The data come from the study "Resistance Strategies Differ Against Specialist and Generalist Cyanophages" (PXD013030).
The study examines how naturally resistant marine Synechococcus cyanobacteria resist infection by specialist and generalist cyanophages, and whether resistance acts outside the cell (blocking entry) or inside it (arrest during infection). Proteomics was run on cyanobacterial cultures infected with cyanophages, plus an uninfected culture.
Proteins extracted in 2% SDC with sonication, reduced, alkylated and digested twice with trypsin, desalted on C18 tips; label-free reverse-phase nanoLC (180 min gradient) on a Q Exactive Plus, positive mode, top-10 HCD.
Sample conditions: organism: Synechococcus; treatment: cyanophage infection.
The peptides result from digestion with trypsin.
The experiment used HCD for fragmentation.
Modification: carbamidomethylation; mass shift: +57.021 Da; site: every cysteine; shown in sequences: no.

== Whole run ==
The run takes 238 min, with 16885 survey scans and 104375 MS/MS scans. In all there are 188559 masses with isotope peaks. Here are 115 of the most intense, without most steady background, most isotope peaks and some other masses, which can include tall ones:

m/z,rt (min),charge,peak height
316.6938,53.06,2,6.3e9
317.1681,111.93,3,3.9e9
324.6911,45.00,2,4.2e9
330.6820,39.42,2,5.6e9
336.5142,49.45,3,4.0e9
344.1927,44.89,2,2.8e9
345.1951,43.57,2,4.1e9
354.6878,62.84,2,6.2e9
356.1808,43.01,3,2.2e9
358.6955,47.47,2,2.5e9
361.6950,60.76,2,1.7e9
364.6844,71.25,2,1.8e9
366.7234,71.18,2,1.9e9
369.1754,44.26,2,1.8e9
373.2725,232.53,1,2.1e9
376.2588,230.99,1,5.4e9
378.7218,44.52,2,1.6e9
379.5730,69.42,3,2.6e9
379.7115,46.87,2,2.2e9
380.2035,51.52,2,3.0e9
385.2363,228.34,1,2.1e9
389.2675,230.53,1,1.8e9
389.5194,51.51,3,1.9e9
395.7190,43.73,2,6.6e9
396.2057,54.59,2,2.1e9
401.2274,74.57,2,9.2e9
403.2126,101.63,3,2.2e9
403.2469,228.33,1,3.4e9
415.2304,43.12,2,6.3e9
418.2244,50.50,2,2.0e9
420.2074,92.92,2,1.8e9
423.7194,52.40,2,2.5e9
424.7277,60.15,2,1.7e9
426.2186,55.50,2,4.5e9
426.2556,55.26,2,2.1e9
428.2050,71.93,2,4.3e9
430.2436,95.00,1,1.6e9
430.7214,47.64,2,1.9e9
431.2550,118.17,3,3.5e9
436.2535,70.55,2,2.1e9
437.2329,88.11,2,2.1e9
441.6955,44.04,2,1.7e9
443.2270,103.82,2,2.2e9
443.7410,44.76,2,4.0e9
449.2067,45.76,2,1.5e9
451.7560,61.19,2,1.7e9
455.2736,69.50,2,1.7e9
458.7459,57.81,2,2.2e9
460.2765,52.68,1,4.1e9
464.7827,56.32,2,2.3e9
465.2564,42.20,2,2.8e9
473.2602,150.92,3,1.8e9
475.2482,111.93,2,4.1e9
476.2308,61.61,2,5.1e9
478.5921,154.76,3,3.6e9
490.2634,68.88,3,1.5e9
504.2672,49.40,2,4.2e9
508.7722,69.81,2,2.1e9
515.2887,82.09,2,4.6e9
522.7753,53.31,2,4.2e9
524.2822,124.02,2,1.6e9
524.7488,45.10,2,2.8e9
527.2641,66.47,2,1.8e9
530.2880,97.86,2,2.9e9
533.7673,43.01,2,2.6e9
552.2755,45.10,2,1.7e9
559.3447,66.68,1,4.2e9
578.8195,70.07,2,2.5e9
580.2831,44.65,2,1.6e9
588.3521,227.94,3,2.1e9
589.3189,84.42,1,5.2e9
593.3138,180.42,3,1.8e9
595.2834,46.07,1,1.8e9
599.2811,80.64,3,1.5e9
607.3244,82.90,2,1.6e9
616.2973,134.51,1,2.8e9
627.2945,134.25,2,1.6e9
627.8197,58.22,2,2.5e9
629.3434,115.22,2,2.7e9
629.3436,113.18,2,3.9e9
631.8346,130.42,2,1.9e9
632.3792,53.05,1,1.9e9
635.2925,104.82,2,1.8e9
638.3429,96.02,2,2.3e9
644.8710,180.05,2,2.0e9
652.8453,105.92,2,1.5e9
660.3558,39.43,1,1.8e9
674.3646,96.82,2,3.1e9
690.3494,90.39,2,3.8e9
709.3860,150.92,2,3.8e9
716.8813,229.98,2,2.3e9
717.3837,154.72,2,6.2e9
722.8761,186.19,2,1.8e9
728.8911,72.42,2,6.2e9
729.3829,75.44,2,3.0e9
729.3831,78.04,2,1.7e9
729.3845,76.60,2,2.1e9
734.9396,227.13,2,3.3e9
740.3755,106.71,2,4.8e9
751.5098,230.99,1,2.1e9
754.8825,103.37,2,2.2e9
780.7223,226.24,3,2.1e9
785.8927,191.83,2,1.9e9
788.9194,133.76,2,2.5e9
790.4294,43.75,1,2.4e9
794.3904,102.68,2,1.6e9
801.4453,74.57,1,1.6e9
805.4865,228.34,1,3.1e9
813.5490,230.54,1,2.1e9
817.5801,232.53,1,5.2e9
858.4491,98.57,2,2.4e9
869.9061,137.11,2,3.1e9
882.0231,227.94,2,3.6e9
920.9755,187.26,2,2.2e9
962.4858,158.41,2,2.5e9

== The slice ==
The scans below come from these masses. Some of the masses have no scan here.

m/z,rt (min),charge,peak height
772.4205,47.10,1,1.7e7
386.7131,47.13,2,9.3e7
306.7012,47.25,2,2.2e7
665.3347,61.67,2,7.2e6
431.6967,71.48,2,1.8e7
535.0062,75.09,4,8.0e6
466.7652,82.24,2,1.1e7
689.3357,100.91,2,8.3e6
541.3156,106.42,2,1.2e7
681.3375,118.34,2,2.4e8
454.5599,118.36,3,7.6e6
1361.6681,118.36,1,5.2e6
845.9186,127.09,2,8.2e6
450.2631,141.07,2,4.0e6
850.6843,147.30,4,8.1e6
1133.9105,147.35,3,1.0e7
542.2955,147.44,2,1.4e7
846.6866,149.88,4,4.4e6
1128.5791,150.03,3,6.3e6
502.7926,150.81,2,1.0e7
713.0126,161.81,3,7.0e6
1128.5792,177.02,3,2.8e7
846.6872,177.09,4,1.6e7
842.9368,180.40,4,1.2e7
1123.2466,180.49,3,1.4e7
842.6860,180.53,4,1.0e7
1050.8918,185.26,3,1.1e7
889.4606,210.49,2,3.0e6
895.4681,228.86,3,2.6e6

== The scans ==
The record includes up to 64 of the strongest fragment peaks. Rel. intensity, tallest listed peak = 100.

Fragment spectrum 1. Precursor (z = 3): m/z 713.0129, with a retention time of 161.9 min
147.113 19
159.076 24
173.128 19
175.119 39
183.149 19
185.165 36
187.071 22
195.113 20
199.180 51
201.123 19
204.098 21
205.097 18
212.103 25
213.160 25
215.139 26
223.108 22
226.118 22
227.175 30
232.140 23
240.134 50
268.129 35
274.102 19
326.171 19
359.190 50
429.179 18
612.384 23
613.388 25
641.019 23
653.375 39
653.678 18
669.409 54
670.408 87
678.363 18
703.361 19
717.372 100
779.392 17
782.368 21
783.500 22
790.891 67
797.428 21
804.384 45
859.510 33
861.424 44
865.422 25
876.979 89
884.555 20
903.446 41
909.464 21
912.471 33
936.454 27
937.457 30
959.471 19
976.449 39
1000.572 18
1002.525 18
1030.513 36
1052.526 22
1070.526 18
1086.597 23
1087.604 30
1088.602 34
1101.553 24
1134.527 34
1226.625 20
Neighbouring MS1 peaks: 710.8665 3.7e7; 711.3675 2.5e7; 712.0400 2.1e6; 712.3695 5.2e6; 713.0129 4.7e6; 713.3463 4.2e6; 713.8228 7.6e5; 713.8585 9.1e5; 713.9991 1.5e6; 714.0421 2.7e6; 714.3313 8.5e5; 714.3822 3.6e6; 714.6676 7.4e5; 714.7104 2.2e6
Peak assignments: 175.119 -> y1 +R, 717.372 -> y6, 359.190 -> y6(2+), 861.424 -> y8 +GS, 976.449 -> y9 +D, 1134.527 -> y11 +SA, 227.175 -> b2 +LL, 804.384 -> b7, 903.446 -> b8 +V, 1002.525 -> b9 +V, 653.375 -> y6-CH4SO, 797.428 -> y8-CH4SO, 1070.526 -> y11-CH4SO, 199.180 -> a2, 274.102 -> internal SAD
Proposed sequence: LLEEGFDVVSADGSPNM(+15.99)LAR via the M+1 peak (probable, 85%)

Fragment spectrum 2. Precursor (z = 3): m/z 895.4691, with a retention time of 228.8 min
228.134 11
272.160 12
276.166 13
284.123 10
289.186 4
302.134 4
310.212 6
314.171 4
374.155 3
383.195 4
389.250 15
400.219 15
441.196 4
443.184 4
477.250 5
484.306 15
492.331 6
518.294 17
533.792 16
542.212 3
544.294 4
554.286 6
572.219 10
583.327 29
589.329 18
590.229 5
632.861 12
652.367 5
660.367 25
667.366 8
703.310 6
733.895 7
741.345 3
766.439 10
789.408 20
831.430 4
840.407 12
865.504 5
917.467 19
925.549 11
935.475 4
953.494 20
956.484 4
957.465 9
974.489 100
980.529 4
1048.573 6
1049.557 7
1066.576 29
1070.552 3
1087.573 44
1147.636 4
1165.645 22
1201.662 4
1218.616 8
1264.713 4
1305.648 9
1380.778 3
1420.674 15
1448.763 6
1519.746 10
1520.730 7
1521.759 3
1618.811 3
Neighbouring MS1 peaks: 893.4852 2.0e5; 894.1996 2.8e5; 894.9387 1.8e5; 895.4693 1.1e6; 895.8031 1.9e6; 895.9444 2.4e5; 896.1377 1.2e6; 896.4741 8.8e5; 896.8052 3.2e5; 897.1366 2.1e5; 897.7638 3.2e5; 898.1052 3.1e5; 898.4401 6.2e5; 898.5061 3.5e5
Peak assignments: 276.166 -> y2 +TR, 389.250 -> y3 +L, 518.294 -> y4 +E, 589.329 -> y5 +A, 660.367 -> y6 +A, 789.408 -> y7 +E, 917.467 -> y8 +Q, 974.489 -> y9 +G, 1087.573 -> y10 +I, 544.294 -> y10(2+), 1218.616 -> y11 +M, 1305.648 -> y12 +S, 1420.674 -> y13 +D, 1519.746 -> y14 +V, 1618.811 -> y15 +V, 272.160 -> b3 +TAV, 400.219 -> b4 +Q, 741.345 -> b7 +PDE, 840.407 -> b8 +V, 953.494 -> b9 +L, 1066.576 -> b10 +L, 1165.645 -> b11 +V, 1264.713 -> b12 +V, 956.484 -> y9-H2O, 957.465 -> y9-NH3, 1070.552 -> y10-NH3, 383.195 -> b4-NH3, 935.475 -> b9-H2O, 1048.573 -> b10-H2O, 1049.557 -> b10-NH3, 1147.636 -> b11-H2O, 1448.763 -> b14-H2O, 228.134 -> internal VQ, 284.123 -> internal VDS-H2O, 302.134 -> internal VDS, 314.171 -> internal VVD, 441.196 -> internal PDEV, 667.366 -> internal PDEVLL
Proposed sequence: TAVQPDEVLLVVDSMIGQEAAELTR (confident, 99%)

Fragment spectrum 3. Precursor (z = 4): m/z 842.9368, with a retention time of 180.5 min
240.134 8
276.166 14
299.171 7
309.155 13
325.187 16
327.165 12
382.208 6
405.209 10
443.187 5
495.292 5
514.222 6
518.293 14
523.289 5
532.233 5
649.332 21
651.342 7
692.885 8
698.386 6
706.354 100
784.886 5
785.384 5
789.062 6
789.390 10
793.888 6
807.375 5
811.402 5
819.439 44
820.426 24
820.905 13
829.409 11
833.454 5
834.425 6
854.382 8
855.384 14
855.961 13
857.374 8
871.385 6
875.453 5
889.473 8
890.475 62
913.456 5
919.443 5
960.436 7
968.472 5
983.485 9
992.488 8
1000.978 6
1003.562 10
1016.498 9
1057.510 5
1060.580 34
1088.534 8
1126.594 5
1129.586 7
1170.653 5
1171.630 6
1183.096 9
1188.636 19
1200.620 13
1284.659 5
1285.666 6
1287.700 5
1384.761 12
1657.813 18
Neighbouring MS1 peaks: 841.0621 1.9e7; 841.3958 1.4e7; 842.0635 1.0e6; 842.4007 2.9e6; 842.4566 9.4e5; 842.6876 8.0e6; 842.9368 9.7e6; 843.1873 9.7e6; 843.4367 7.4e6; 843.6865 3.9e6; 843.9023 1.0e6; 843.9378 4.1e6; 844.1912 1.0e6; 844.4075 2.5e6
Peak assignments: 276.166 -> y2 +TR, 405.209 -> y3 +E, 518.293 -> y4 +I, 649.332 -> y5 +M, 706.354 -> y6 +G, 819.439 -> y7 +L, 890.475 -> y8 +A, 1003.562 -> y9 +I, 1060.580 -> y10 +G, 1188.636 -> y11 +Q, 1287.700 -> y12 +V, 1384.761 -> y13 +P, 692.885 -> y13(2+), 855.961 -> y17(2+), 532.233 -> b7, 960.436 -> b13, 1088.534 -> b14 +K, 1284.659 -> b16 +PV, 793.888 -> b19(2+) +SNT, 1657.813 -> b20 +A, 829.409 -> b20(2+), 913.456 -> b22(2+) +PA, 992.488 -> b24(2+) +AS, 1183.096 -> b28(2+), 443.187 -> b6-H2O, 514.222 -> b7-H2O, 871.385 -> b12-H2O, 784.886 -> b19-H2O(2+), 785.384 -> b19-NH3(2+), 820.905 -> b20-NH3(2+), 983.485 -> b24-H2O(2+), 240.134 -> internal APA, 299.171 -> internal QGI, 325.187 -> internal PVQ, 327.165 -> internal PAAS, 382.208 -> internal PVQG, 495.292 -> internal PVQGI, 523.289 -> internal PAASPV, 1285.666 -> b16 13C
Proposed sequence: SAASGSAGGGSVAKPVSNTAPAASPVQGIALGMIETR via the M+1 peak (confident, 99%)

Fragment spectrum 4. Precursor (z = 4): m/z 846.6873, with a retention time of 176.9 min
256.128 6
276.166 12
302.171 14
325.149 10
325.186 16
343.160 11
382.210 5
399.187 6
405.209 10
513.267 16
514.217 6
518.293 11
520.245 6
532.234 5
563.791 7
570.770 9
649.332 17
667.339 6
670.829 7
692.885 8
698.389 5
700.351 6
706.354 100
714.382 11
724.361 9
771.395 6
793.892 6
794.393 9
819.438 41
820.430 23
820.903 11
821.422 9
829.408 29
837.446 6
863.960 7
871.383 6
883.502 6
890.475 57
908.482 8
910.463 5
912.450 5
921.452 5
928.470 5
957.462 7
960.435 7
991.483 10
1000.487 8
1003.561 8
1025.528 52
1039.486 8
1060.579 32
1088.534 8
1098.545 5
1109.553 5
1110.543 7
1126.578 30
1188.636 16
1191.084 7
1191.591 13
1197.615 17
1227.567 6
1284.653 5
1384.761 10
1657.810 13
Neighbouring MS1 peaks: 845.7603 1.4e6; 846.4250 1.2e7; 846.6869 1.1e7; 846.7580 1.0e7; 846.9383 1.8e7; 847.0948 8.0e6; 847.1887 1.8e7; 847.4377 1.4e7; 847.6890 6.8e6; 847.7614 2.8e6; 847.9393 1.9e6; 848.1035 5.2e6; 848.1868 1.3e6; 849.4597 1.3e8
Peak assignments: 276.166 -> y2 +TR, 405.209 -> y3 +E, 518.293 -> y4 +I, 649.332 -> y5 +M, 706.354 -> y6 +G, 819.438 -> y7 +L, 890.475 -> y8 +A, 1003.561 -> y9 +I, 1060.579 -> y10 +G, 1188.636 -> y11 +Q, 1384.761 -> y13 +PV, 692.885 -> y13(2+), 863.960 -> y17(2+), 532.234 -> b7, 960.435 -> b13, 1088.534 -> b14 +K, 1284.653 -> b16 +PV, 793.892 -> b19(2+) +SNT, 1657.810 -> b20 +A, 829.408 -> b20(2+), 921.452 -> b22(2+) +P(+15.99)A, 1000.487 -> b24(2+) +AS, 1098.545 -> b26(2+) +PV, 1191.084 -> b28(2+) +QG, 871.383 -> b12-H2O, 820.903 -> b20-NH3(2+), 912.450 -> b22-H2O(2+), 991.483 -> b24-H2O(2+), 256.128 -> internal AP(+15.99)A, 325.186 -> internal PVQ, 343.160 -> internal P(+15.99)AAS, 382.210 -> internal PVQG, 794.393 -> b19(2+) 13C, 1191.591 -> b28(2+) 13C
Proposed sequence: SAASGSAGGGSVAKPVSNTAP(+15.99)AASPVQGIALGMIETR (confident, 99%)

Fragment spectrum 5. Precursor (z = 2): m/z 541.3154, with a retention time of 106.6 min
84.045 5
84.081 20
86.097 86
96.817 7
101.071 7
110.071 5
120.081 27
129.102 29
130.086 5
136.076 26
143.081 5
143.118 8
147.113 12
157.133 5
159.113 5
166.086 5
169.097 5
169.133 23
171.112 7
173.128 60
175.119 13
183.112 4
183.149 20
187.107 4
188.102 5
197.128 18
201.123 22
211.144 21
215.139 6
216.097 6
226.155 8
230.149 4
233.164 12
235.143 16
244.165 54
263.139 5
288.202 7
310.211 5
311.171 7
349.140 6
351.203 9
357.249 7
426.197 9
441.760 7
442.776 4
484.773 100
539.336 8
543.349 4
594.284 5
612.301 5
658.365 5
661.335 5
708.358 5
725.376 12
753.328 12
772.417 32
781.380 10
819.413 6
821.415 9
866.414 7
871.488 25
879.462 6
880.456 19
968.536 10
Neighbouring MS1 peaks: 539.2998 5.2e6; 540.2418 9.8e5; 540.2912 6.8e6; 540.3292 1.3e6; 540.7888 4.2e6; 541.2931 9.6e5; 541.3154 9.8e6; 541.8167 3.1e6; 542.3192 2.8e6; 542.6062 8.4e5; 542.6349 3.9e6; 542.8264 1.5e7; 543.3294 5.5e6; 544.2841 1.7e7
Peak assignments: 147.113 -> y1 +K, 244.165 -> y2 +P, 357.249 -> y3 +L, 543.349 -> y5 +SV, 772.417 -> y7 +ND, 871.488 -> y8 +V, 968.536 -> y9 +P, 484.773 -> y9(2+), 211.144 -> b2 +LP, 310.211 -> b3 +V, 725.376 -> b7, 129.102 -> y1-H2O, 130.086 -> y1-NH3, 226.155 -> y2-H2O, 708.358 -> b7-NH3, 183.149 -> a2, 159.113 -> internal SV-CO, 169.097 -> internal SV-H2O, 169.133 -> internal PV-CO, 187.107 -> internal SV, 197.128 -> internal PV, 311.171 -> internal PVN, 426.197 -> internal PVND, 612.301 -> internal PVNDSV, 84.081 -> imm(K-NH3), 86.097 -> imm(L/I)
Proposed sequence: LPVNDSVLPK (confident, 99%)

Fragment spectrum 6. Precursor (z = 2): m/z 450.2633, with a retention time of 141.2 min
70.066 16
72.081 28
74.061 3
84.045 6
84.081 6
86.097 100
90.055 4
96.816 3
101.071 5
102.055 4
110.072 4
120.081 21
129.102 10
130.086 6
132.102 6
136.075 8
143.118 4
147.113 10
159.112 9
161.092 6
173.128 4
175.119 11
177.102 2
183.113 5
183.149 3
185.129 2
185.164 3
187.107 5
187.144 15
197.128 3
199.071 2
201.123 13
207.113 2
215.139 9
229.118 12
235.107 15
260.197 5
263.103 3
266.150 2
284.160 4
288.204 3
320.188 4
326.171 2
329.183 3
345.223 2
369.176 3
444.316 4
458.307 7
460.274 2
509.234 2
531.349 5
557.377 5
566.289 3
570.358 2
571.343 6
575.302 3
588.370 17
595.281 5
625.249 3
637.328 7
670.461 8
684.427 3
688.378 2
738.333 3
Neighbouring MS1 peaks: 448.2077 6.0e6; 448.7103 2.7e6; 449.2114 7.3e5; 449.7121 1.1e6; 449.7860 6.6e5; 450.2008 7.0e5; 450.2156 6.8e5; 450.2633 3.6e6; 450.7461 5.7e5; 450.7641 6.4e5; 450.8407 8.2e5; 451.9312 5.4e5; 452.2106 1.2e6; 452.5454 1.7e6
Peak assignments: 147.113 -> y1 +K, 260.197 -> y2 +L, 444.316 -> y4 +AL, 531.349 -> y5 +S, 588.370 -> y6 +G, 199.071 -> b2 +(-17.03)-QS, 369.176 -> b4 +IG, 129.102 -> y1-H2O, 130.086 -> y1-NH3, 570.358 -> y6-H2O, 571.343 -> y6-NH3, 684.427 -> y7-NH3, 509.234 -> b6-H2O, 84.045 -> a1, 284.160 -> a3, 329.183 -> internal IGSA, 84.081 -> imm(K-NH3), 86.097 -> imm(L/I), 101.071 -> imm(Q)
Proposed sequence: (-17.03)-QSIGSALLK (confident, 99%)

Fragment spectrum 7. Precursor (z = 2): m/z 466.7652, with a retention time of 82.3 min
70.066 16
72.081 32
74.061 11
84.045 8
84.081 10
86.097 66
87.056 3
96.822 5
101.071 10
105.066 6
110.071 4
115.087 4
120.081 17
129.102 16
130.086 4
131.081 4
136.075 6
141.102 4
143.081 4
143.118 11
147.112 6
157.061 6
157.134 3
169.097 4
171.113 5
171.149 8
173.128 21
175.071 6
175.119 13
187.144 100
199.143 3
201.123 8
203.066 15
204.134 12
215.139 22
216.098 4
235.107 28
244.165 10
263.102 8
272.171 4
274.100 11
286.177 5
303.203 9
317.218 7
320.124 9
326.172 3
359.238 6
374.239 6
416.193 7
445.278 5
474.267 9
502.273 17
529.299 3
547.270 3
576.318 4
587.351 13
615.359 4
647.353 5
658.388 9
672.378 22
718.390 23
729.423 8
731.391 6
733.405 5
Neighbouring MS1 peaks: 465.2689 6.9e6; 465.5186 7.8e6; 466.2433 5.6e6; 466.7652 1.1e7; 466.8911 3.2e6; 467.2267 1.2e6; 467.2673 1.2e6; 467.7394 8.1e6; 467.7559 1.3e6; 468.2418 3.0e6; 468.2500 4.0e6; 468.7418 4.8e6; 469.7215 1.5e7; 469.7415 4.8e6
Peak assignments: no assignments
Proposed sequence: not identified

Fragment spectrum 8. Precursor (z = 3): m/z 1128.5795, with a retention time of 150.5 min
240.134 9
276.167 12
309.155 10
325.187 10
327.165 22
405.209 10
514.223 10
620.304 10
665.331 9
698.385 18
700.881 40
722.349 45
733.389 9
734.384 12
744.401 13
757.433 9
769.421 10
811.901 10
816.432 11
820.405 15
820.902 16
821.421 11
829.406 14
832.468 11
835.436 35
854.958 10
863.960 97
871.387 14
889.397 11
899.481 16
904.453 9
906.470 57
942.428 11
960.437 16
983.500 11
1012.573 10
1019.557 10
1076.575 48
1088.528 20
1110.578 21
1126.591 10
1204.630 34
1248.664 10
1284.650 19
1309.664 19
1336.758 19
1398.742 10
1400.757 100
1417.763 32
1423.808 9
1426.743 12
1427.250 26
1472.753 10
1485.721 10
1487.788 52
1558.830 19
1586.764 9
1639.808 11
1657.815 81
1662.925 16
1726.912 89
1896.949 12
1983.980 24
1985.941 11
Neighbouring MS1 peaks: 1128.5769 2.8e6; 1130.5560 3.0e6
The same neutral mass as scan 4, in a different charge state, but 26 min earlier. A modification may sit on another residue here, which would move the fragments between the two sites. Recurring here: that scan's b13, b14, b16, b20, b20(2+), y2, y3 and y17(2+).
Peak assignments: 276.167 -> y2 +TR, 405.209 -> y3 +E, 665.331 -> y5 +M(+15.99)I, 722.349 -> y6 +G, 835.436 -> y7 +L, 906.470 -> y8 +A, 1019.557 -> y9 +I, 1076.575 -> y10 +G, 1204.630 -> y11 +Q, 1400.757 -> y13 +PV, 700.881 -> y13(2+), 1487.788 -> y14 +S, 744.401 -> y14(2+), 1558.830 -> y15 +A, 1726.912 -> y17 +PA, 863.960 -> y17(2+), 899.481 -> y18(2+) +A, 1426.743 -> y30(2+), 889.397 -> b12, 960.437 -> b13 +A, 1088.528 -> b14 +K, 1284.650 -> b16 +PV, 1485.721 -> b18 +SN, 1586.764 -> b19 +T, 1657.815 -> b20 +A, 829.406 -> b20(2+), 1896.949 -> b23 +PAA, 1983.980 -> b24 +S, 1012.573 -> y10-CH4SO, 1336.758 -> y13-CH4SO, 1662.925 -> y17-CH4SO, 854.958 -> y17-H2O(2+), 1417.763 -> y30-H2O(2+), 514.223 -> b7-H2O, 871.387 -> b12-H2O, 942.428 -> b13-H2O, 1639.808 -> b20-H2O, 820.405 -> b20-H2O(2+), 820.902 -> b20-NH3(2+), 904.453 -> b22-H2O(2+), 240.134 -> internal APA, 325.187 -> internal PVQ, 327.165 -> internal PAAS, 1427.250 -> y30(2+) 13C
Proposed sequence: SAASGSAGGGSVAKPVSNTAPAASPVQGIALGM(+15.99)IETR (confident, 99%)

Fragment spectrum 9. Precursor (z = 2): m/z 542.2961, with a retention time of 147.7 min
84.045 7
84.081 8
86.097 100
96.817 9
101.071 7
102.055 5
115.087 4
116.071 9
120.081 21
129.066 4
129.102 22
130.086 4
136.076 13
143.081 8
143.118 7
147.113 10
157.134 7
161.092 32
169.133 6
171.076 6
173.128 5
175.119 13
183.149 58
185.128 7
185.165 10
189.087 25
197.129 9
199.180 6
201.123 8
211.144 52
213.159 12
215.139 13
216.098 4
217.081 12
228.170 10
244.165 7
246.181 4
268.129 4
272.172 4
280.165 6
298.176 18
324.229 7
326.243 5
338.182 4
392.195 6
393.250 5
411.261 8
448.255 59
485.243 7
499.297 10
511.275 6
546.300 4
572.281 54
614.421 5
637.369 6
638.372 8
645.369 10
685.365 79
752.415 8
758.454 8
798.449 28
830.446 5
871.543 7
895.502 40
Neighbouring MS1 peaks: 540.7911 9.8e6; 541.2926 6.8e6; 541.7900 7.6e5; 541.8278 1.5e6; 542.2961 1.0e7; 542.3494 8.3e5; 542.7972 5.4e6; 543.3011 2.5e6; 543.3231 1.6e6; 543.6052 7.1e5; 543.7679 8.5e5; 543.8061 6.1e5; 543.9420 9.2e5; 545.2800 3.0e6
Peak assignments: 175.119 -> y1 +R, 338.182 -> y2 +Y, 572.281 -> y4 +SF, 685.365 -> y5 +I, 798.449 -> y6 +L, 895.502 -> y7 +P, 448.255 -> y7(2+), 189.087 -> b2 +TS, 171.076 -> b2-H2O, 268.129 -> b3-H2O, 161.092 -> a2, 173.128 -> internal IS-CO, 183.149 -> internal PL-CO, 201.123 -> internal IS, 211.144 -> internal PL, 280.165 -> internal SPL-H2O, 298.176 -> internal SPL, 324.229 -> internal PLI, 411.261 -> internal SPLI, 86.097 -> imm(L/I), 120.081 -> imm(F), 136.076 -> imm(Y)
Proposed sequence: TSPLISFYR (confident, 99%)

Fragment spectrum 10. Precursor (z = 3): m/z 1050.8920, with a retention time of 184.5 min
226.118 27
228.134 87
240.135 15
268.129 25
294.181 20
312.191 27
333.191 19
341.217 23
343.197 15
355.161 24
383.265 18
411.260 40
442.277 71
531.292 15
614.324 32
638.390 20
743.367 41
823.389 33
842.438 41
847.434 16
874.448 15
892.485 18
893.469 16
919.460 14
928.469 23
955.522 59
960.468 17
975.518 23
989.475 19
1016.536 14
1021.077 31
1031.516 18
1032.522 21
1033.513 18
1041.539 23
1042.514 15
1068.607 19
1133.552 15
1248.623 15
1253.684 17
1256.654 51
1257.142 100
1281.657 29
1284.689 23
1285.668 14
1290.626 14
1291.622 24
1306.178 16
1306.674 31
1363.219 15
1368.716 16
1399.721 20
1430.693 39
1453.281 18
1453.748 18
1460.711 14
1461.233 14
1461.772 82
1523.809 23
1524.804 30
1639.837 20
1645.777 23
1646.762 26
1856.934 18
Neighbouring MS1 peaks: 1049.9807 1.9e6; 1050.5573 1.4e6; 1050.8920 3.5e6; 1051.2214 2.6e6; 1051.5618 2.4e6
Peak assignments: 442.277 -> y4, 614.324 -> y6 +GD, 743.367 -> y7 +E, 842.438 -> y8 +V, 955.522 -> y9 +L, 1068.607 -> y10 +I, 1253.684 -> y12 +NA, 1368.716 -> y13 +N(+0.98), 1524.804 -> y15 +GV, 1256.654 -> y25(2+), 1306.178 -> y26(2+) +V, 1461.772 -> y29(2+) +PTL, 228.134 -> b2 +VQ, 638.390 -> b6, 1284.689 -> b12, 1041.539 -> b21(2+), 1032.522 -> b21-H2O(2+), 294.181 -> internal PTL-H2O, 312.191 -> internal PTL, 341.217 -> internal LAGV, 411.260 -> internal PTLV, 1306.674 -> y26(2+) 13C
Proposed sequence: VQPTLVPSDHPLAGVNGVN(+0.98)NAILVEGDPIGR via the M+1 peak (likely, 75%); or VQPTLVPSDHPLAGVN(+0.98)GVNNAILVEGDPIGR via the M+1 peak (unlikely, 10%)

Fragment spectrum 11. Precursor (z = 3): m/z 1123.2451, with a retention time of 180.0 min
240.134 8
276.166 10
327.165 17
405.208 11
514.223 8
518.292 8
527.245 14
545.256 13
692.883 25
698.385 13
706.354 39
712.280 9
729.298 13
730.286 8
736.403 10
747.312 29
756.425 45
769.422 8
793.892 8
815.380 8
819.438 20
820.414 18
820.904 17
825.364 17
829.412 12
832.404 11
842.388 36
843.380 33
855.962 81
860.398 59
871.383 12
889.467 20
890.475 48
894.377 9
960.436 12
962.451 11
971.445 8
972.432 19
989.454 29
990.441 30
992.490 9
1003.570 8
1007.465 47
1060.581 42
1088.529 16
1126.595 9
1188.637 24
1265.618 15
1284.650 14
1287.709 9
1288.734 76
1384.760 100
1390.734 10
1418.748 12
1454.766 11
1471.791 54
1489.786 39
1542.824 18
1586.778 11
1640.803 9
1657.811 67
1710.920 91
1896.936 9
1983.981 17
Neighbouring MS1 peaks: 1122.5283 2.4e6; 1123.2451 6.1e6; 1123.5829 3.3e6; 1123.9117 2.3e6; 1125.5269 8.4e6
Against scan 8, the neutral mass is about 16.00 Da lighter. Recurring here: scan 8's b16, b19, b20, b20(2+), b23, b24, y2 and y3. Shifted by that mass: that scan's y6 to 706.354, y7 to 819.438, y8 to 890.475, y10 to 1060.581, y11 to 1188.637.
Peak assignments: 276.166 -> y2 +TR, 405.208 -> y3 +E, 518.292 -> y4 +I, 706.354 -> y6 +GM, 819.438 -> y7 +L, 890.475 -> y8 +A, 1060.581 -> y10 +GI, 1188.637 -> y11 +Q, 1287.709 -> y12 +V, 1384.760 -> y13 +P, 692.883 -> y13(2+), 1471.791 -> y14 +S, 736.403 -> y14(2+), 1542.824 -> y15 +A, 1710.920 -> y17 +PA, 855.962 -> y17(2+), 1418.748 -> y30(2+), 960.436 -> b13, 1088.529 -> b14 +K, 1284.650 -> b16 +PV, 1586.778 -> b19 +SNT, 793.892 -> b19(2+), 1657.811 -> b20 +A, 829.412 -> b20(2+), 1896.936 -> b23 +PAA, 1983.981 -> b24 +S, 992.490 -> b24(2+), 1454.766 -> y14-NH3, 514.223 -> b7-H2O, 871.383 -> b12-H2O, 820.904 -> b20-NH3(2+), 240.134 -> internal APA, 327.165 -> internal PAAS
Proposed sequence: SAASGSAGGGSVAKPVSNTAPAASPVQGIALGMIETR (confident, 99%)

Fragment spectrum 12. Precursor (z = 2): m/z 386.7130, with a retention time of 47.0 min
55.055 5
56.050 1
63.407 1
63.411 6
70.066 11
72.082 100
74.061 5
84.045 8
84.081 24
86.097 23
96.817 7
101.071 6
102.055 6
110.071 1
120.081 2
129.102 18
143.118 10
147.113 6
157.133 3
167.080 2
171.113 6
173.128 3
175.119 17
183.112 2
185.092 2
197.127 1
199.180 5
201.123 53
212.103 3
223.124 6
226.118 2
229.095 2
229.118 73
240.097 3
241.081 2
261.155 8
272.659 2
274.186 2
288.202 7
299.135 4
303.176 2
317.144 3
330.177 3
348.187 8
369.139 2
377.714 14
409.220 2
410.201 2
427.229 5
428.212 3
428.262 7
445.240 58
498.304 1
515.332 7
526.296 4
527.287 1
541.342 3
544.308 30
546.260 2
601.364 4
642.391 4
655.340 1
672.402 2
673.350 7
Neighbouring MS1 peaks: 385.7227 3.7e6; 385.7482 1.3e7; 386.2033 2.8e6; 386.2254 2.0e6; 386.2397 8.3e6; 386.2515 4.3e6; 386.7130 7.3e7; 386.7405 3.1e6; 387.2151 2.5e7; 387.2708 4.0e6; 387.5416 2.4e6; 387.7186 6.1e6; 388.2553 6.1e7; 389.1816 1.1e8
Peak assignments: 147.113 -> y1 +K, 261.155 -> y2 +N, 348.187 -> y3 +S, 445.240 -> y4 +P, 223.124 -> y4(2+), 544.308 -> y5 +V, 272.659 -> y5(2+), 673.350 -> y6 +E, 229.118 -> b2 +VE, 129.102 -> y1-H2O, 330.177 -> y3-H2O, 427.229 -> y4-H2O, 428.212 -> y4-NH3, 526.296 -> y5-H2O, 527.287 -> y5-NH3, 655.340 -> y6-H2O, 201.123 -> a2, 167.080 -> internal PS-H2O, 185.092 -> internal PS, 197.127 -> internal VP, 299.135 -> internal PSN, 70.066 -> imm(P), 72.082 -> imm(V), 84.045 -> imm(E-H2O), 84.081 -> imm(K-NH3), 102.055 -> imm(E)
Proposed sequence: VEVPSNK (confident, 99%)

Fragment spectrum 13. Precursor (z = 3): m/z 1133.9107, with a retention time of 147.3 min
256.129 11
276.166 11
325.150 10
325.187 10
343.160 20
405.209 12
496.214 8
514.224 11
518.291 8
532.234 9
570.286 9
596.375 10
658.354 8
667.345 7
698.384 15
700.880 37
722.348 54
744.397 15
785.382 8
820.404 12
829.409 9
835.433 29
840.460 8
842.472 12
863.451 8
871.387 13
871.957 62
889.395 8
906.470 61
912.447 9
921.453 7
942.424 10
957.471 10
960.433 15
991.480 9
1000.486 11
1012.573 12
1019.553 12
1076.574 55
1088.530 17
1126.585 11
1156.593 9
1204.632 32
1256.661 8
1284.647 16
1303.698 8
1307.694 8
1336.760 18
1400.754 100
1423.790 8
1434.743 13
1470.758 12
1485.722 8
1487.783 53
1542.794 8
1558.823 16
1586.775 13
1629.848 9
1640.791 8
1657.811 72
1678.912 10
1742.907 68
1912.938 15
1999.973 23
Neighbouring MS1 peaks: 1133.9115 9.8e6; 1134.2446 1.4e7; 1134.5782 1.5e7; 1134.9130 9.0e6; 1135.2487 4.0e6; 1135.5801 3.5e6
Against scan 4, this peptide measures about 15.99 Da heavier. Recurring here: that scan's b16, b20, b20(2+), b22(2+), b24(2+), y2, y3 and y4. Shifted by that mass: scan 4's y6 to 722.348, y7 to 835.433, y8 to 906.470, y9 to 1019.553, y10 to 1076.574.
Peak assignments: 276.166 -> y2 +TR, 405.209 -> y3 +E, 518.291 -> y4 +I, 722.348 -> y6 +GM(+15.99), 835.433 -> y7 +L, 906.470 -> y8 +A, 1019.553 -> y9 +I, 1076.574 -> y10 +G, 1204.632 -> y11 +Q, 1303.698 -> y12 +V, 1400.754 -> y13 +P, 700.880 -> y13(2+), 1487.783 -> y14 +S, 744.397 -> y14(2+), 1558.823 -> y15 +A, 1629.848 -> y16 +A, 1742.907 -> y17 +P(+15.99), 871.957 -> y17(2+), 1156.593 -> y23(2+), 1434.743 -> y30(2+), 532.234 -> b7, 889.395 -> b12, 960.433 -> b13 +A, 1088.530 -> b14 +K, 1284.647 -> b16 +PV, 1485.722 -> b18 +SN, 1586.775 -> b19 +T, 1657.811 -> b20 +A, 829.409 -> b20(2+), 921.453 -> b22(2+) +P(+15.99)A, 1912.938 -> b23 +A, 1999.973 -> b24 +S, 1000.486 -> b24(2+), 658.354 -> y6-CH4SO, 842.472 -> y8-CH4SO, 1012.573 -> y10-CH4SO, 1336.760 -> y13-CH4SO, 1423.790 -> y14-CH4SO, 1470.758 -> y14-NH3, 1678.912 -> y17-CH4SO, 863.451 -> y17-NH3(2+), 514.224 -> b7-H2O, 871.387 -> b12-H2O, 942.424 -> b13-H2O, 785.382 -> b19-NH3(2+), 1640.791 -> b20-NH3, 820.404 -> b20-H2O(2+), 912.447 -> b22-H2O(2+), 991.480 -> b24-H2O(2+), 1256.661 -> a16, 256.129 -> internal AP(+15.99)A, 325.187 -> internal PVQ, 343.160 -> internal P(+15.99)AAS, 570.286 -> internal PVSNTA
Proposed sequence: SAASGSAGGGSVAKPVSNTAP(+15.99)AASPVQGIALGM(+15.99)IETR (probable, 90%)

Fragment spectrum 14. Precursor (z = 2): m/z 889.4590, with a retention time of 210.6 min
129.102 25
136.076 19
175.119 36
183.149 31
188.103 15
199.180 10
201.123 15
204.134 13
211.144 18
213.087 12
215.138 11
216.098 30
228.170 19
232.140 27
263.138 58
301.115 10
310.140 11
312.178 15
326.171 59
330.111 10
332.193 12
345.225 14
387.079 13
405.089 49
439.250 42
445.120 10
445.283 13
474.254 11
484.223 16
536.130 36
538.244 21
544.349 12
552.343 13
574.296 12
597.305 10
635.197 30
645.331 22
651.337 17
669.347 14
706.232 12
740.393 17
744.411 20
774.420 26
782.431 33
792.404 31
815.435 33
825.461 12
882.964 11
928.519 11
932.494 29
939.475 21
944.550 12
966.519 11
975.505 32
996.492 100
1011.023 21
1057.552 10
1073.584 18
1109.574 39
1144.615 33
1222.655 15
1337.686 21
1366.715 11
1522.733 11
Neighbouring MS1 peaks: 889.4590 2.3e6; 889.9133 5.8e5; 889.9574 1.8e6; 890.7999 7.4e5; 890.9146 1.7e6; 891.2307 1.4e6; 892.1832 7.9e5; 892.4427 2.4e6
Peak assignments: 175.119 -> y1 +R, 232.140 -> y2 +G, 345.225 -> y3 +I, 792.404 -> y8, 939.475 -> y9 +F, 996.492 -> y10 +G, 1109.574 -> y11 +L, 1222.655 -> y12 +L, 1337.686 -> y13 +D, 774.420 -> y15(2+) +PI, 669.347 -> b6, 782.431 -> b7 +L, 932.494 -> y10-CH4SO, 213.087 -> b2-H2O, 310.140 -> b3-H2O, 538.244 -> b5-H2O, 651.337 -> b6-H2O, 326.171 -> internal PID, 552.343 -> internal PIDLL
Proposed sequence: ETPIDLLGFSM(+15.99)GGVIGR (confident, 99%)

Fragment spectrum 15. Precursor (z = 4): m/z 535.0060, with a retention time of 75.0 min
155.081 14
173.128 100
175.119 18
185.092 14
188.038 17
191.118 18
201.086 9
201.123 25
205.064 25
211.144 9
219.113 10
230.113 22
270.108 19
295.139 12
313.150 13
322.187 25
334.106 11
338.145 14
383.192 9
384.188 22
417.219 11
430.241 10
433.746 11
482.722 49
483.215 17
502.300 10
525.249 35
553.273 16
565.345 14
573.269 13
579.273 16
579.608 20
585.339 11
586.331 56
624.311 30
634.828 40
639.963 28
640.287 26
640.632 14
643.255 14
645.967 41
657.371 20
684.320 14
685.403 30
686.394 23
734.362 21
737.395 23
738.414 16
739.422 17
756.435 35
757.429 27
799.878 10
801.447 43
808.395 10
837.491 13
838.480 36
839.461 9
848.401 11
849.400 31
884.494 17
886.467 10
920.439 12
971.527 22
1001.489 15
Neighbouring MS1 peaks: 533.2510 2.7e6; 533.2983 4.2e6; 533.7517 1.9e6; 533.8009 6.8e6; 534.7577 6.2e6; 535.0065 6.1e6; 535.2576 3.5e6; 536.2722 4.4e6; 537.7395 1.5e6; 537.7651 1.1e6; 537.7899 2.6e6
Peak assignments: 175.119 -> y1 +R, 553.273 -> y4 +YQS, 624.311 -> y5 +A, 737.395 -> y6 +L, 734.362 -> y13(2+), 799.878 -> y14(2+) +M, 579.273 -> y15(3+) +H, 645.967 -> y17(3+) +AE, 201.123 -> b2 +SL, 383.192 -> b4-H2O, 173.128 -> a2, 338.145 -> internal AEH, 579.608 -> y15(3+) 13C
Proposed sequence: SLAEHMGHSNPHTLAYQSR via the M+1 peak (probable, 90%)

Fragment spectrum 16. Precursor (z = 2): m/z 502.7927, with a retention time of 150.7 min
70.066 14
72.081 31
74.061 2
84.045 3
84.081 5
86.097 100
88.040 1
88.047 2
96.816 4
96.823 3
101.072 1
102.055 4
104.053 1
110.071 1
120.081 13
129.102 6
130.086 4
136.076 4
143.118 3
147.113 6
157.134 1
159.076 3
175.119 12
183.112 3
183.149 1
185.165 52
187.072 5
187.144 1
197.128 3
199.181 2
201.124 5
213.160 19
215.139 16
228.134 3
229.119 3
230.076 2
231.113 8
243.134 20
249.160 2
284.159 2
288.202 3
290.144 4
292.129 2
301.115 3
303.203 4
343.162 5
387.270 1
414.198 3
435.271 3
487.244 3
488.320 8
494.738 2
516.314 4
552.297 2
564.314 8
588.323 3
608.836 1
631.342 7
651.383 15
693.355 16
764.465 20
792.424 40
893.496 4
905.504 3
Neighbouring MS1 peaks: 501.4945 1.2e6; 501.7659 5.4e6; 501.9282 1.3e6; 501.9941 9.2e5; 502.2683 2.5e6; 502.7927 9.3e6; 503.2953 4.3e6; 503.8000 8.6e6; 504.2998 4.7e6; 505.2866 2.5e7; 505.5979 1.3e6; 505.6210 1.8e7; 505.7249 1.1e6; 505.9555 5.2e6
Peak assignments: 175.119 -> y1 +R, 288.202 -> y2 +L, 435.271 -> y3 +F, 564.314 -> y4 +E, 693.355 -> y5 +E, 792.424 -> y6 +V, 905.504 -> y7 +I, 213.160 -> b2 +VI, 552.297 -> b5-H2O, 185.165 -> a2, 201.124 -> internal VE-CO, 229.119 -> internal VE, 72.081 -> imm(V), 84.045 -> imm(E-H2O), 86.097 -> imm(L/I), 102.055 -> imm(E), 120.081 -> imm(F)
Proposed sequence: VIVEEFLR (confident, 99%)

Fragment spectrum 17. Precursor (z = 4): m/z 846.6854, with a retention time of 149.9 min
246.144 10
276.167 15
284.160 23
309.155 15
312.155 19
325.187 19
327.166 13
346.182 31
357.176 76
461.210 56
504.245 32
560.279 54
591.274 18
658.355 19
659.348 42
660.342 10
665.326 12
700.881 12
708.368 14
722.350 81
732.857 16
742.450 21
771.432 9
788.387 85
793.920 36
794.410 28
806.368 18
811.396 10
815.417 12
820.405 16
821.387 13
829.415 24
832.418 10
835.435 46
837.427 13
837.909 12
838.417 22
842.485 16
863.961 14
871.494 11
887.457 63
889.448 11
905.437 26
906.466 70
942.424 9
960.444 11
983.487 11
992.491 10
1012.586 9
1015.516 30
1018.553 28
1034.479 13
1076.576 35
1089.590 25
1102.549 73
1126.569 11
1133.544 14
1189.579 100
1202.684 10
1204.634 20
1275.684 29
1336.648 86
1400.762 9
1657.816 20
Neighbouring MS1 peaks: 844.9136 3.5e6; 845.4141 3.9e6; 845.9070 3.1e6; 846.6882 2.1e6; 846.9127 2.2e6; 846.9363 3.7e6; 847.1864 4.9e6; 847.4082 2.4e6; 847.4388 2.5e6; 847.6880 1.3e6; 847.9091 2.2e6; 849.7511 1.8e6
The same neutral mass as scan 8, in a different charge state. Shared peaks include scan 8's y6, y7, y8, y10, y11, y13, y13(2+) and y17(2+).
Peak assignments: 276.167 -> y2 +TR, 665.326 -> y5 +M(+15.99)IE, 722.350 -> y6 +G, 835.435 -> y7 +L, 906.466 -> y8 +A, 1076.576 -> y10 +GI, 1204.634 -> y11 +Q, 1400.762 -> y13 +PV, 700.881 -> y13(2+), 863.961 -> y17(2+), 960.444 -> b13, 1657.816 -> b20, 829.415 -> b20(2+), 992.491 -> b24(2+), 658.355 -> y6-CH4SO, 771.432 -> y7-CH4SO, 889.448 -> y8-NH3, 942.424 -> b13-H2O, 820.405 -> b20-H2O(2+), 983.487 -> b24-H2O(2+), 284.160 -> internal PVS, 325.187 -> internal PVQ, 327.166 -> internal PAAS
Proposed sequence: SAASGSAGGGSVAKPVSNTAPAASPVQGIALGM(+15.99)IETR (probable, 90%)
Another precursor seems to contribute: DLQFSSQVEVVDGNR (2+, m/z 846.91): 346.182 -> y3, 357.176 -> b3, 461.210 -> y4, 504.245 -> b4, 560.279 -> y5, 591.274 -> b5, 659.348 -> y6, 788.387 -> y7, 806.368 -> b7, 887.457 -> y8, 905.437 -> b8, 1015.516 -> y9, 1034.479 -> b9, 1102.549 -> y10, 1133.544 -> b10, 1189.579 -> y11, 1336.648 -> y12

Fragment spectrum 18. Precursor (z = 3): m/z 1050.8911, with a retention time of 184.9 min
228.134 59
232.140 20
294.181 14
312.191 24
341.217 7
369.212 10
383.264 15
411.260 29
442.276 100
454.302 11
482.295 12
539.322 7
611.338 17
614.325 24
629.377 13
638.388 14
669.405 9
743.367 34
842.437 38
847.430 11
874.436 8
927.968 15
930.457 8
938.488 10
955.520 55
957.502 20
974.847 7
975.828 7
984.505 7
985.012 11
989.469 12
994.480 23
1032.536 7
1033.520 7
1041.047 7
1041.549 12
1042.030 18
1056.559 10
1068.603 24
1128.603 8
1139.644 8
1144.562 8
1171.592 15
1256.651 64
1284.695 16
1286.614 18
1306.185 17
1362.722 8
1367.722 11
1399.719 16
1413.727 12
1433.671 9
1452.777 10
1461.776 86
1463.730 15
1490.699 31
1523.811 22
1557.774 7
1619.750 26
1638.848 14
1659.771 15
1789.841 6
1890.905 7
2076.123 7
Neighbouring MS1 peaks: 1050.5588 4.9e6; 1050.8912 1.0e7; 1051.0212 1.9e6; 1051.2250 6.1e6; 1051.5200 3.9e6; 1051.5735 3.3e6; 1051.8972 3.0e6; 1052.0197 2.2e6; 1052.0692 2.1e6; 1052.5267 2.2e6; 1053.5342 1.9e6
Peak assignments: 232.140 -> y2 +GR, 442.276 -> y4 +PI, 614.325 -> y6 +GD, 743.367 -> y7 +E, 842.437 -> y8 +V, 955.520 -> y9 +L, 1068.603 -> y10 +I, 1139.644 -> y11 +A, 1367.722 -> y13 +NN, 1523.811 -> y15 +GV, 1638.848 -> y16 +N(+0.98), 2076.123 -> y21, 1256.651 -> y25(2+), 1306.185 -> y26(2+) +V, 1362.722 -> y27(2+) +L, 1461.776 -> y29(2+) +PT, 974.847 -> y29(3+), 228.134 -> b2 +VQ, 539.322 -> b5 +PTL, 638.388 -> b6 +V, 1284.695 -> b12, 1041.549 -> b21(2+), 938.488 -> y9-NH3, 1452.777 -> y29-H2O(2+), 1056.559 -> b10-H2O, 1032.536 -> b21-H2O(2+), 294.181 -> internal PTL-H2O, 312.191 -> internal PTL, 341.217 -> internal LAGV, 411.260 -> internal PTLV
Proposed sequence: VQPTLVPSDHPLAGVN(+0.98)GVNNAILVEGDPIGR via the M+1 peak (probable, 90%)

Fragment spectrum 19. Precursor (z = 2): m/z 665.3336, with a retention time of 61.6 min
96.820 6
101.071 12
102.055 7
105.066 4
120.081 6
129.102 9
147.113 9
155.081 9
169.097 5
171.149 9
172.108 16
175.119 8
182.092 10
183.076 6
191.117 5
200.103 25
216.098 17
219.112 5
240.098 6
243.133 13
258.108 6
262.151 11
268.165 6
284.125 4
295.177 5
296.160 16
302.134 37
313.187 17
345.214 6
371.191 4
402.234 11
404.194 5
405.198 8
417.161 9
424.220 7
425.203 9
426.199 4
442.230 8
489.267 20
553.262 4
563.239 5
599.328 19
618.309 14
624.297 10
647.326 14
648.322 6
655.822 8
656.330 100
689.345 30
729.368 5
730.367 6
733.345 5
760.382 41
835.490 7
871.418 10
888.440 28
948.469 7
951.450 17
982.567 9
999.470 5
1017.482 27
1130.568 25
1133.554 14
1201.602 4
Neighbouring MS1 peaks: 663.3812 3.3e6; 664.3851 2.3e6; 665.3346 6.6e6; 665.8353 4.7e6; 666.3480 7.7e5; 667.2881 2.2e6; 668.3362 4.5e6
Peak assignments: 147.113 -> y1 +K, 345.214 -> y3 +PT, 402.234 -> y4 +G, 489.267 -> y5 +S, 618.309 -> y6 +E, 689.345 -> y7 +A, 760.382 -> y8 +A, 888.440 -> y9 +Q, 1017.482 -> y10 +E, 1130.568 -> y11 +L, 1201.602 -> y12 +A, 200.103 -> b2 +QA, 313.187 -> b3 +L, 442.230 -> b4 +E, 129.102 -> y1-H2O, 871.418 -> y9-NH3, 999.470 -> y10-H2O, 182.092 -> b2-H2O, 183.076 -> b2-NH3, 295.177 -> b3-H2O, 296.160 -> b3-NH3, 424.220 -> b4-H2O, 425.203 -> b4-NH3, 553.262 -> b5-NH3, 624.297 -> b6-NH3, 101.071 -> a1, 172.108 -> a2, 656.330 -> p-H2O(2+), 155.081 -> internal GP, 240.098 -> internal EQ-H2O, 243.133 -> internal LE, 258.108 -> internal EQ, 371.191 -> internal LEQ, 102.055 -> imm(E)
Proposed sequence: QALEQAAESGPTK (confident, 99%)

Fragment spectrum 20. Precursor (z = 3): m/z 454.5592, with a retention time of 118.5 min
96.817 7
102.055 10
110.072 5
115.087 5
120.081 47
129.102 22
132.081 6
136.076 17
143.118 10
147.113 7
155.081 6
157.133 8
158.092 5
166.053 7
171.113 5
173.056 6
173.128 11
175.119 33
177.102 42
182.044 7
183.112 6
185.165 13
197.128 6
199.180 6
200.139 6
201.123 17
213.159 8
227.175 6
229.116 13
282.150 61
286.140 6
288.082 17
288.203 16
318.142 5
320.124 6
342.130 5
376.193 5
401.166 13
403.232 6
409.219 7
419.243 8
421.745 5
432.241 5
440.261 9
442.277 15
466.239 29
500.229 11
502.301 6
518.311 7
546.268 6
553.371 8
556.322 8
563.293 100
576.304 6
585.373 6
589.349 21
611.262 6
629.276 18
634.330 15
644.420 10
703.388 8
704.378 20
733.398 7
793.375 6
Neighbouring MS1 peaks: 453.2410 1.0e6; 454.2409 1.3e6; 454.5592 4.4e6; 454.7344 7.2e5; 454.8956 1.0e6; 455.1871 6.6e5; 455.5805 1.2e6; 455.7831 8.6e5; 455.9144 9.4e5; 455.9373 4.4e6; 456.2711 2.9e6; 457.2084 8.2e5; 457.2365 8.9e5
Peak assignments: 175.119 -> y1 +R, 409.219 -> y3 +YA, 466.239 -> y4 +G, 563.293 -> y5 +P, 282.150 -> y5(2+), 634.330 -> y6 +A, 733.398 -> y7 +V, 173.056 -> b2 +DG, 288.082 -> b3 +D, 401.166 -> b4 +L, 629.276 -> b6 +VE, 158.092 -> y1-NH3, 546.268 -> y5-NH3, 611.262 -> b6-H2O, 143.118 -> internal VA-CO, 155.081 -> internal PG, 171.113 -> internal VA, 185.165 -> internal LV-CO, 201.123 -> internal DL-CO, 213.159 -> internal LV, 229.116 -> internal DL, 286.140 -> internal GDL, 318.142 -> internal PGY, 102.055 -> imm(E), 136.076 -> imm(Y)
Proposed sequence: DGDLVEVAPGYAR (confident, 99%)

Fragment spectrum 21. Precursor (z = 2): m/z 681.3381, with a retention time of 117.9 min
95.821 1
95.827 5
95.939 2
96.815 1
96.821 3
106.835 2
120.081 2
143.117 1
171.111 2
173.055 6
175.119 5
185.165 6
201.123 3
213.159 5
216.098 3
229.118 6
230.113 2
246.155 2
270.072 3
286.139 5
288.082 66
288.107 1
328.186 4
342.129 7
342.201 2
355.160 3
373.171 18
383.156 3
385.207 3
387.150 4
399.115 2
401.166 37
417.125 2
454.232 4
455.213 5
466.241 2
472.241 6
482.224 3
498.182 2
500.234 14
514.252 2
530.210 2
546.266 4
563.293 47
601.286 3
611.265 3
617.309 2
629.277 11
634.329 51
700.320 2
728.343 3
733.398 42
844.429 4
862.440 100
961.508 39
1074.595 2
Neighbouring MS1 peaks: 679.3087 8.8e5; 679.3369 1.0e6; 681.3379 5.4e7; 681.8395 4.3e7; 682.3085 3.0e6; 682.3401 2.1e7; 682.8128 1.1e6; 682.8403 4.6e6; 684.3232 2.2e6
The same neutral mass as scan 20, in a different charge state. Recurring here: that scan's b3, b4, b6, y1, y4, y5, y6 and y7.
Peak assignments: 175.119 -> y1 +R, 246.155 -> y2 +A, 466.241 -> y4 +GY, 563.293 -> y5 +P, 634.329 -> y6 +A, 733.398 -> y7 +V, 862.440 -> y8 +E, 961.508 -> y9 +V, 1074.595 -> y10 +L, 173.055 -> b2 +DG, 288.082 -> b3 +D, 401.166 -> b4 +L, 500.234 -> b5 +V, 629.277 -> b6 +E, 728.343 -> b7 +V, 546.266 -> y5-NH3, 617.309 -> y6-NH3, 844.429 -> y8-H2O, 270.072 -> b3-H2O, 383.156 -> b4-H2O, 482.224 -> b5-H2O, 611.265 -> b6-H2O, 373.171 -> a4, 472.241 -> a5, 143.117 -> internal VA-CO, 171.111 -> internal VA, 185.165 -> internal LV-CO, 201.123 -> internal DL-CO, 213.159 -> internal LV, 229.118 -> internal DL, 286.139 -> internal GDL, 328.186 -> internal DLV, 342.201 -> internal LVE, 385.207 -> internal GDLV
Proposed sequence: DGDLVEVAPGYAR (confident, 99%)

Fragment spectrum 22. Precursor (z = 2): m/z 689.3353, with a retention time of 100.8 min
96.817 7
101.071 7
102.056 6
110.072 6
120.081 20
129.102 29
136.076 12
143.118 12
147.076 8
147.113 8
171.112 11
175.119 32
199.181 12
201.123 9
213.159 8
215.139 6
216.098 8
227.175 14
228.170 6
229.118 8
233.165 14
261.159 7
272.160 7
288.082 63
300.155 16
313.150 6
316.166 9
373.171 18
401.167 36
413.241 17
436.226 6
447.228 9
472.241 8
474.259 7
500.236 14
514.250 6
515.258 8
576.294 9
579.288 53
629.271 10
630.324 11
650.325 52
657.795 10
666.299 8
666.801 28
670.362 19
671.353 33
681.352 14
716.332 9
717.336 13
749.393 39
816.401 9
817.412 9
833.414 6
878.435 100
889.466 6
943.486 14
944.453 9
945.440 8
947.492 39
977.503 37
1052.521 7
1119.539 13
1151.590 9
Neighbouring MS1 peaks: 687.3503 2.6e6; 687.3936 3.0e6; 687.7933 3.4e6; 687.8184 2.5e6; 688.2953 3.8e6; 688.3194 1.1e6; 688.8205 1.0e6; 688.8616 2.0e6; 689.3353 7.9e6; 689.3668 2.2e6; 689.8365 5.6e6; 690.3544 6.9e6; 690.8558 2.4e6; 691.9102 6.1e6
Compared with scan 21, this peptide measures about 15.99 Da heavier. Shared peaks include scan 21's b3, b4, b5, b6 and y1. Shifted by that mass: that scan's y5 to 579.288, y6 to 650.325, y7 to 749.393, y8 to 878.435, y9 to 977.503.
Peak assignments: 175.119 -> y1 +R, 579.288 -> y5, 650.325 -> y6 +A, 749.393 -> y7 +V, 878.435 -> y8 +E, 977.503 -> y9 +V, 288.082 -> b3 +DGD, 401.167 -> b4 +L, 500.236 -> b5 +V, 629.271 -> b6 +E, 373.171 -> a4, 472.241 -> a5, 143.118 -> internal VA-CO, 171.112 -> internal VA, 201.123 -> internal DL-CO, 213.159 -> internal LV, 229.118 -> internal DL, 300.155 -> internal EVA, 102.056 -> imm(E), 136.076 -> imm(Y)
Proposed sequence: DGDLVEVAP(+15.99)GYAR (likely, 70%)

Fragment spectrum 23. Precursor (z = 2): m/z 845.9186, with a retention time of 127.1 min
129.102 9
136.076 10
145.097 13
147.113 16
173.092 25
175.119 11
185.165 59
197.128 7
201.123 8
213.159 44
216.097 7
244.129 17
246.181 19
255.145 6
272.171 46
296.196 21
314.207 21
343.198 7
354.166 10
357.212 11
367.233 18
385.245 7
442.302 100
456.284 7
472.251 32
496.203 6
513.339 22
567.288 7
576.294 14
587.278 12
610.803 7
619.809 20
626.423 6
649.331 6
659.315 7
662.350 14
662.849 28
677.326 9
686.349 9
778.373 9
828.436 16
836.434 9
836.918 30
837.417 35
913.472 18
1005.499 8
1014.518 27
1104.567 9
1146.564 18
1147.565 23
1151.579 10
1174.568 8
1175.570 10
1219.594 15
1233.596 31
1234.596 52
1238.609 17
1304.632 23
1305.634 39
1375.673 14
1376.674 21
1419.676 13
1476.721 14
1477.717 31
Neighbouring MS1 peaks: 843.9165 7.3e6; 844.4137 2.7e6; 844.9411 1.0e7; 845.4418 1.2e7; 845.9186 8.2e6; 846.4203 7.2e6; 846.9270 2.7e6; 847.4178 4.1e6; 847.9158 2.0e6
Peak assignments: 175.119 -> y1 +R, 272.171 -> y2 +P, 472.251 -> y4 +AE, 587.278 -> y5 +D, 686.349 -> y6 +V, 913.472 -> y8 +NL, 1014.518 -> y9 +T, 1151.579 -> y10 +H, 576.294 -> y10(2+), 1238.609 -> y11 +S, 619.809 -> y11(2+), 354.166 -> b3 +(-17.03)-QEL, 677.326 -> b6 +VSH, 778.373 -> b7 +T, 1005.499 -> b9 +NL, 1104.567 -> b10 +V, 1219.594 -> b11 +D, 1419.676 -> b13 +AE, 255.145 -> y2-NH3, 567.288 -> y10-H2O(2+), 610.803 -> y11-H2O(2+), 659.315 -> b6-H2O, 649.331 -> a6, 836.918 -> p-H2O(2+), 837.417 -> p-NH3(2+)
Proposed sequence: (-17.03)-QELVSHTNLVDAEPR (probable, 90%)

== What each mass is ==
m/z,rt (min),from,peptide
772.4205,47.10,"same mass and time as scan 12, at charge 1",VEVPSNK
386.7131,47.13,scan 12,VEVPSNK
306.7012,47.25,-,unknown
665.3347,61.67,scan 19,QALEQAAESGPTK
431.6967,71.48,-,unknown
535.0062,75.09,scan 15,SLAEHMGHSNPHTLAYQSR via the M+1 peak
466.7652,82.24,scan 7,unknown
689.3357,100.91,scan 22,DGDLVEVAP(+15.99)GYAR (uncertain)
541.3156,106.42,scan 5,LPVNDSVLPK
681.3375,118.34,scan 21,DGDLVEVAPGYAR
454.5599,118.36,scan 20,DGDLVEVAPGYAR
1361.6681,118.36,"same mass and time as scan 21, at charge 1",DGDLVEVAPGYAR
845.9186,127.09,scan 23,(-17.03)-QELVSHTNLVDAEPR
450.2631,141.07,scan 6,(-17.03)-QSIGSALLK
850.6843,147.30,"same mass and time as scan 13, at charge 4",SAASGSAGGGSVAKPVSNTAP(+15.99)AASPVQGIALGM(+15.99)IETR
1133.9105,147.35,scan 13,SAASGSAGGGSVAKPVSNTAP(+15.99)AASPVQGIALGM(+15.99)IETR
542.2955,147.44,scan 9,TSPLISFYR
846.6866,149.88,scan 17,SAASGSAGGGSVAKPVSNTAPAASPVQGIALGM(+15.99)IETR
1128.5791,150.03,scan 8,SAASGSAGGGSVAKPVSNTAPAASPVQGIALGM(+15.99)IETR
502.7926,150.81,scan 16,VIVEEFLR
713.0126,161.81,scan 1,LLEEGFDVVSADGSPNM(+15.99)LAR via the M+1 peak
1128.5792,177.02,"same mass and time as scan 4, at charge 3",SAASGSAGGGSVAKPVSNTAP(+15.99)AASPVQGIALGMIETR
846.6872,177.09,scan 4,SAASGSAGGGSVAKPVSNTAP(+15.99)AASPVQGIALGMIETR
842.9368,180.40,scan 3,SAASGSAGGGSVAKPVSNTAPAASPVQGIALGMIETR via the M+1 peak
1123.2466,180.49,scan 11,SAASGSAGGGSVAKPVSNTAPAASPVQGIALGMIETR
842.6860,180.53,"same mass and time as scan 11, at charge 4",SAASGSAGGGSVAKPVSNTAPAASPVQGIALGMIETR
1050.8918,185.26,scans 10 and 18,VQPTLVPSDHPLAGVN(+0.98)GVNNAILVEGDPIGR via the M+1 peak
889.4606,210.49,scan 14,ETPIDLLGFSM(+15.99)GGVIGR
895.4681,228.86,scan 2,TAVQPDEVLLVVDSMIGQEAAELTR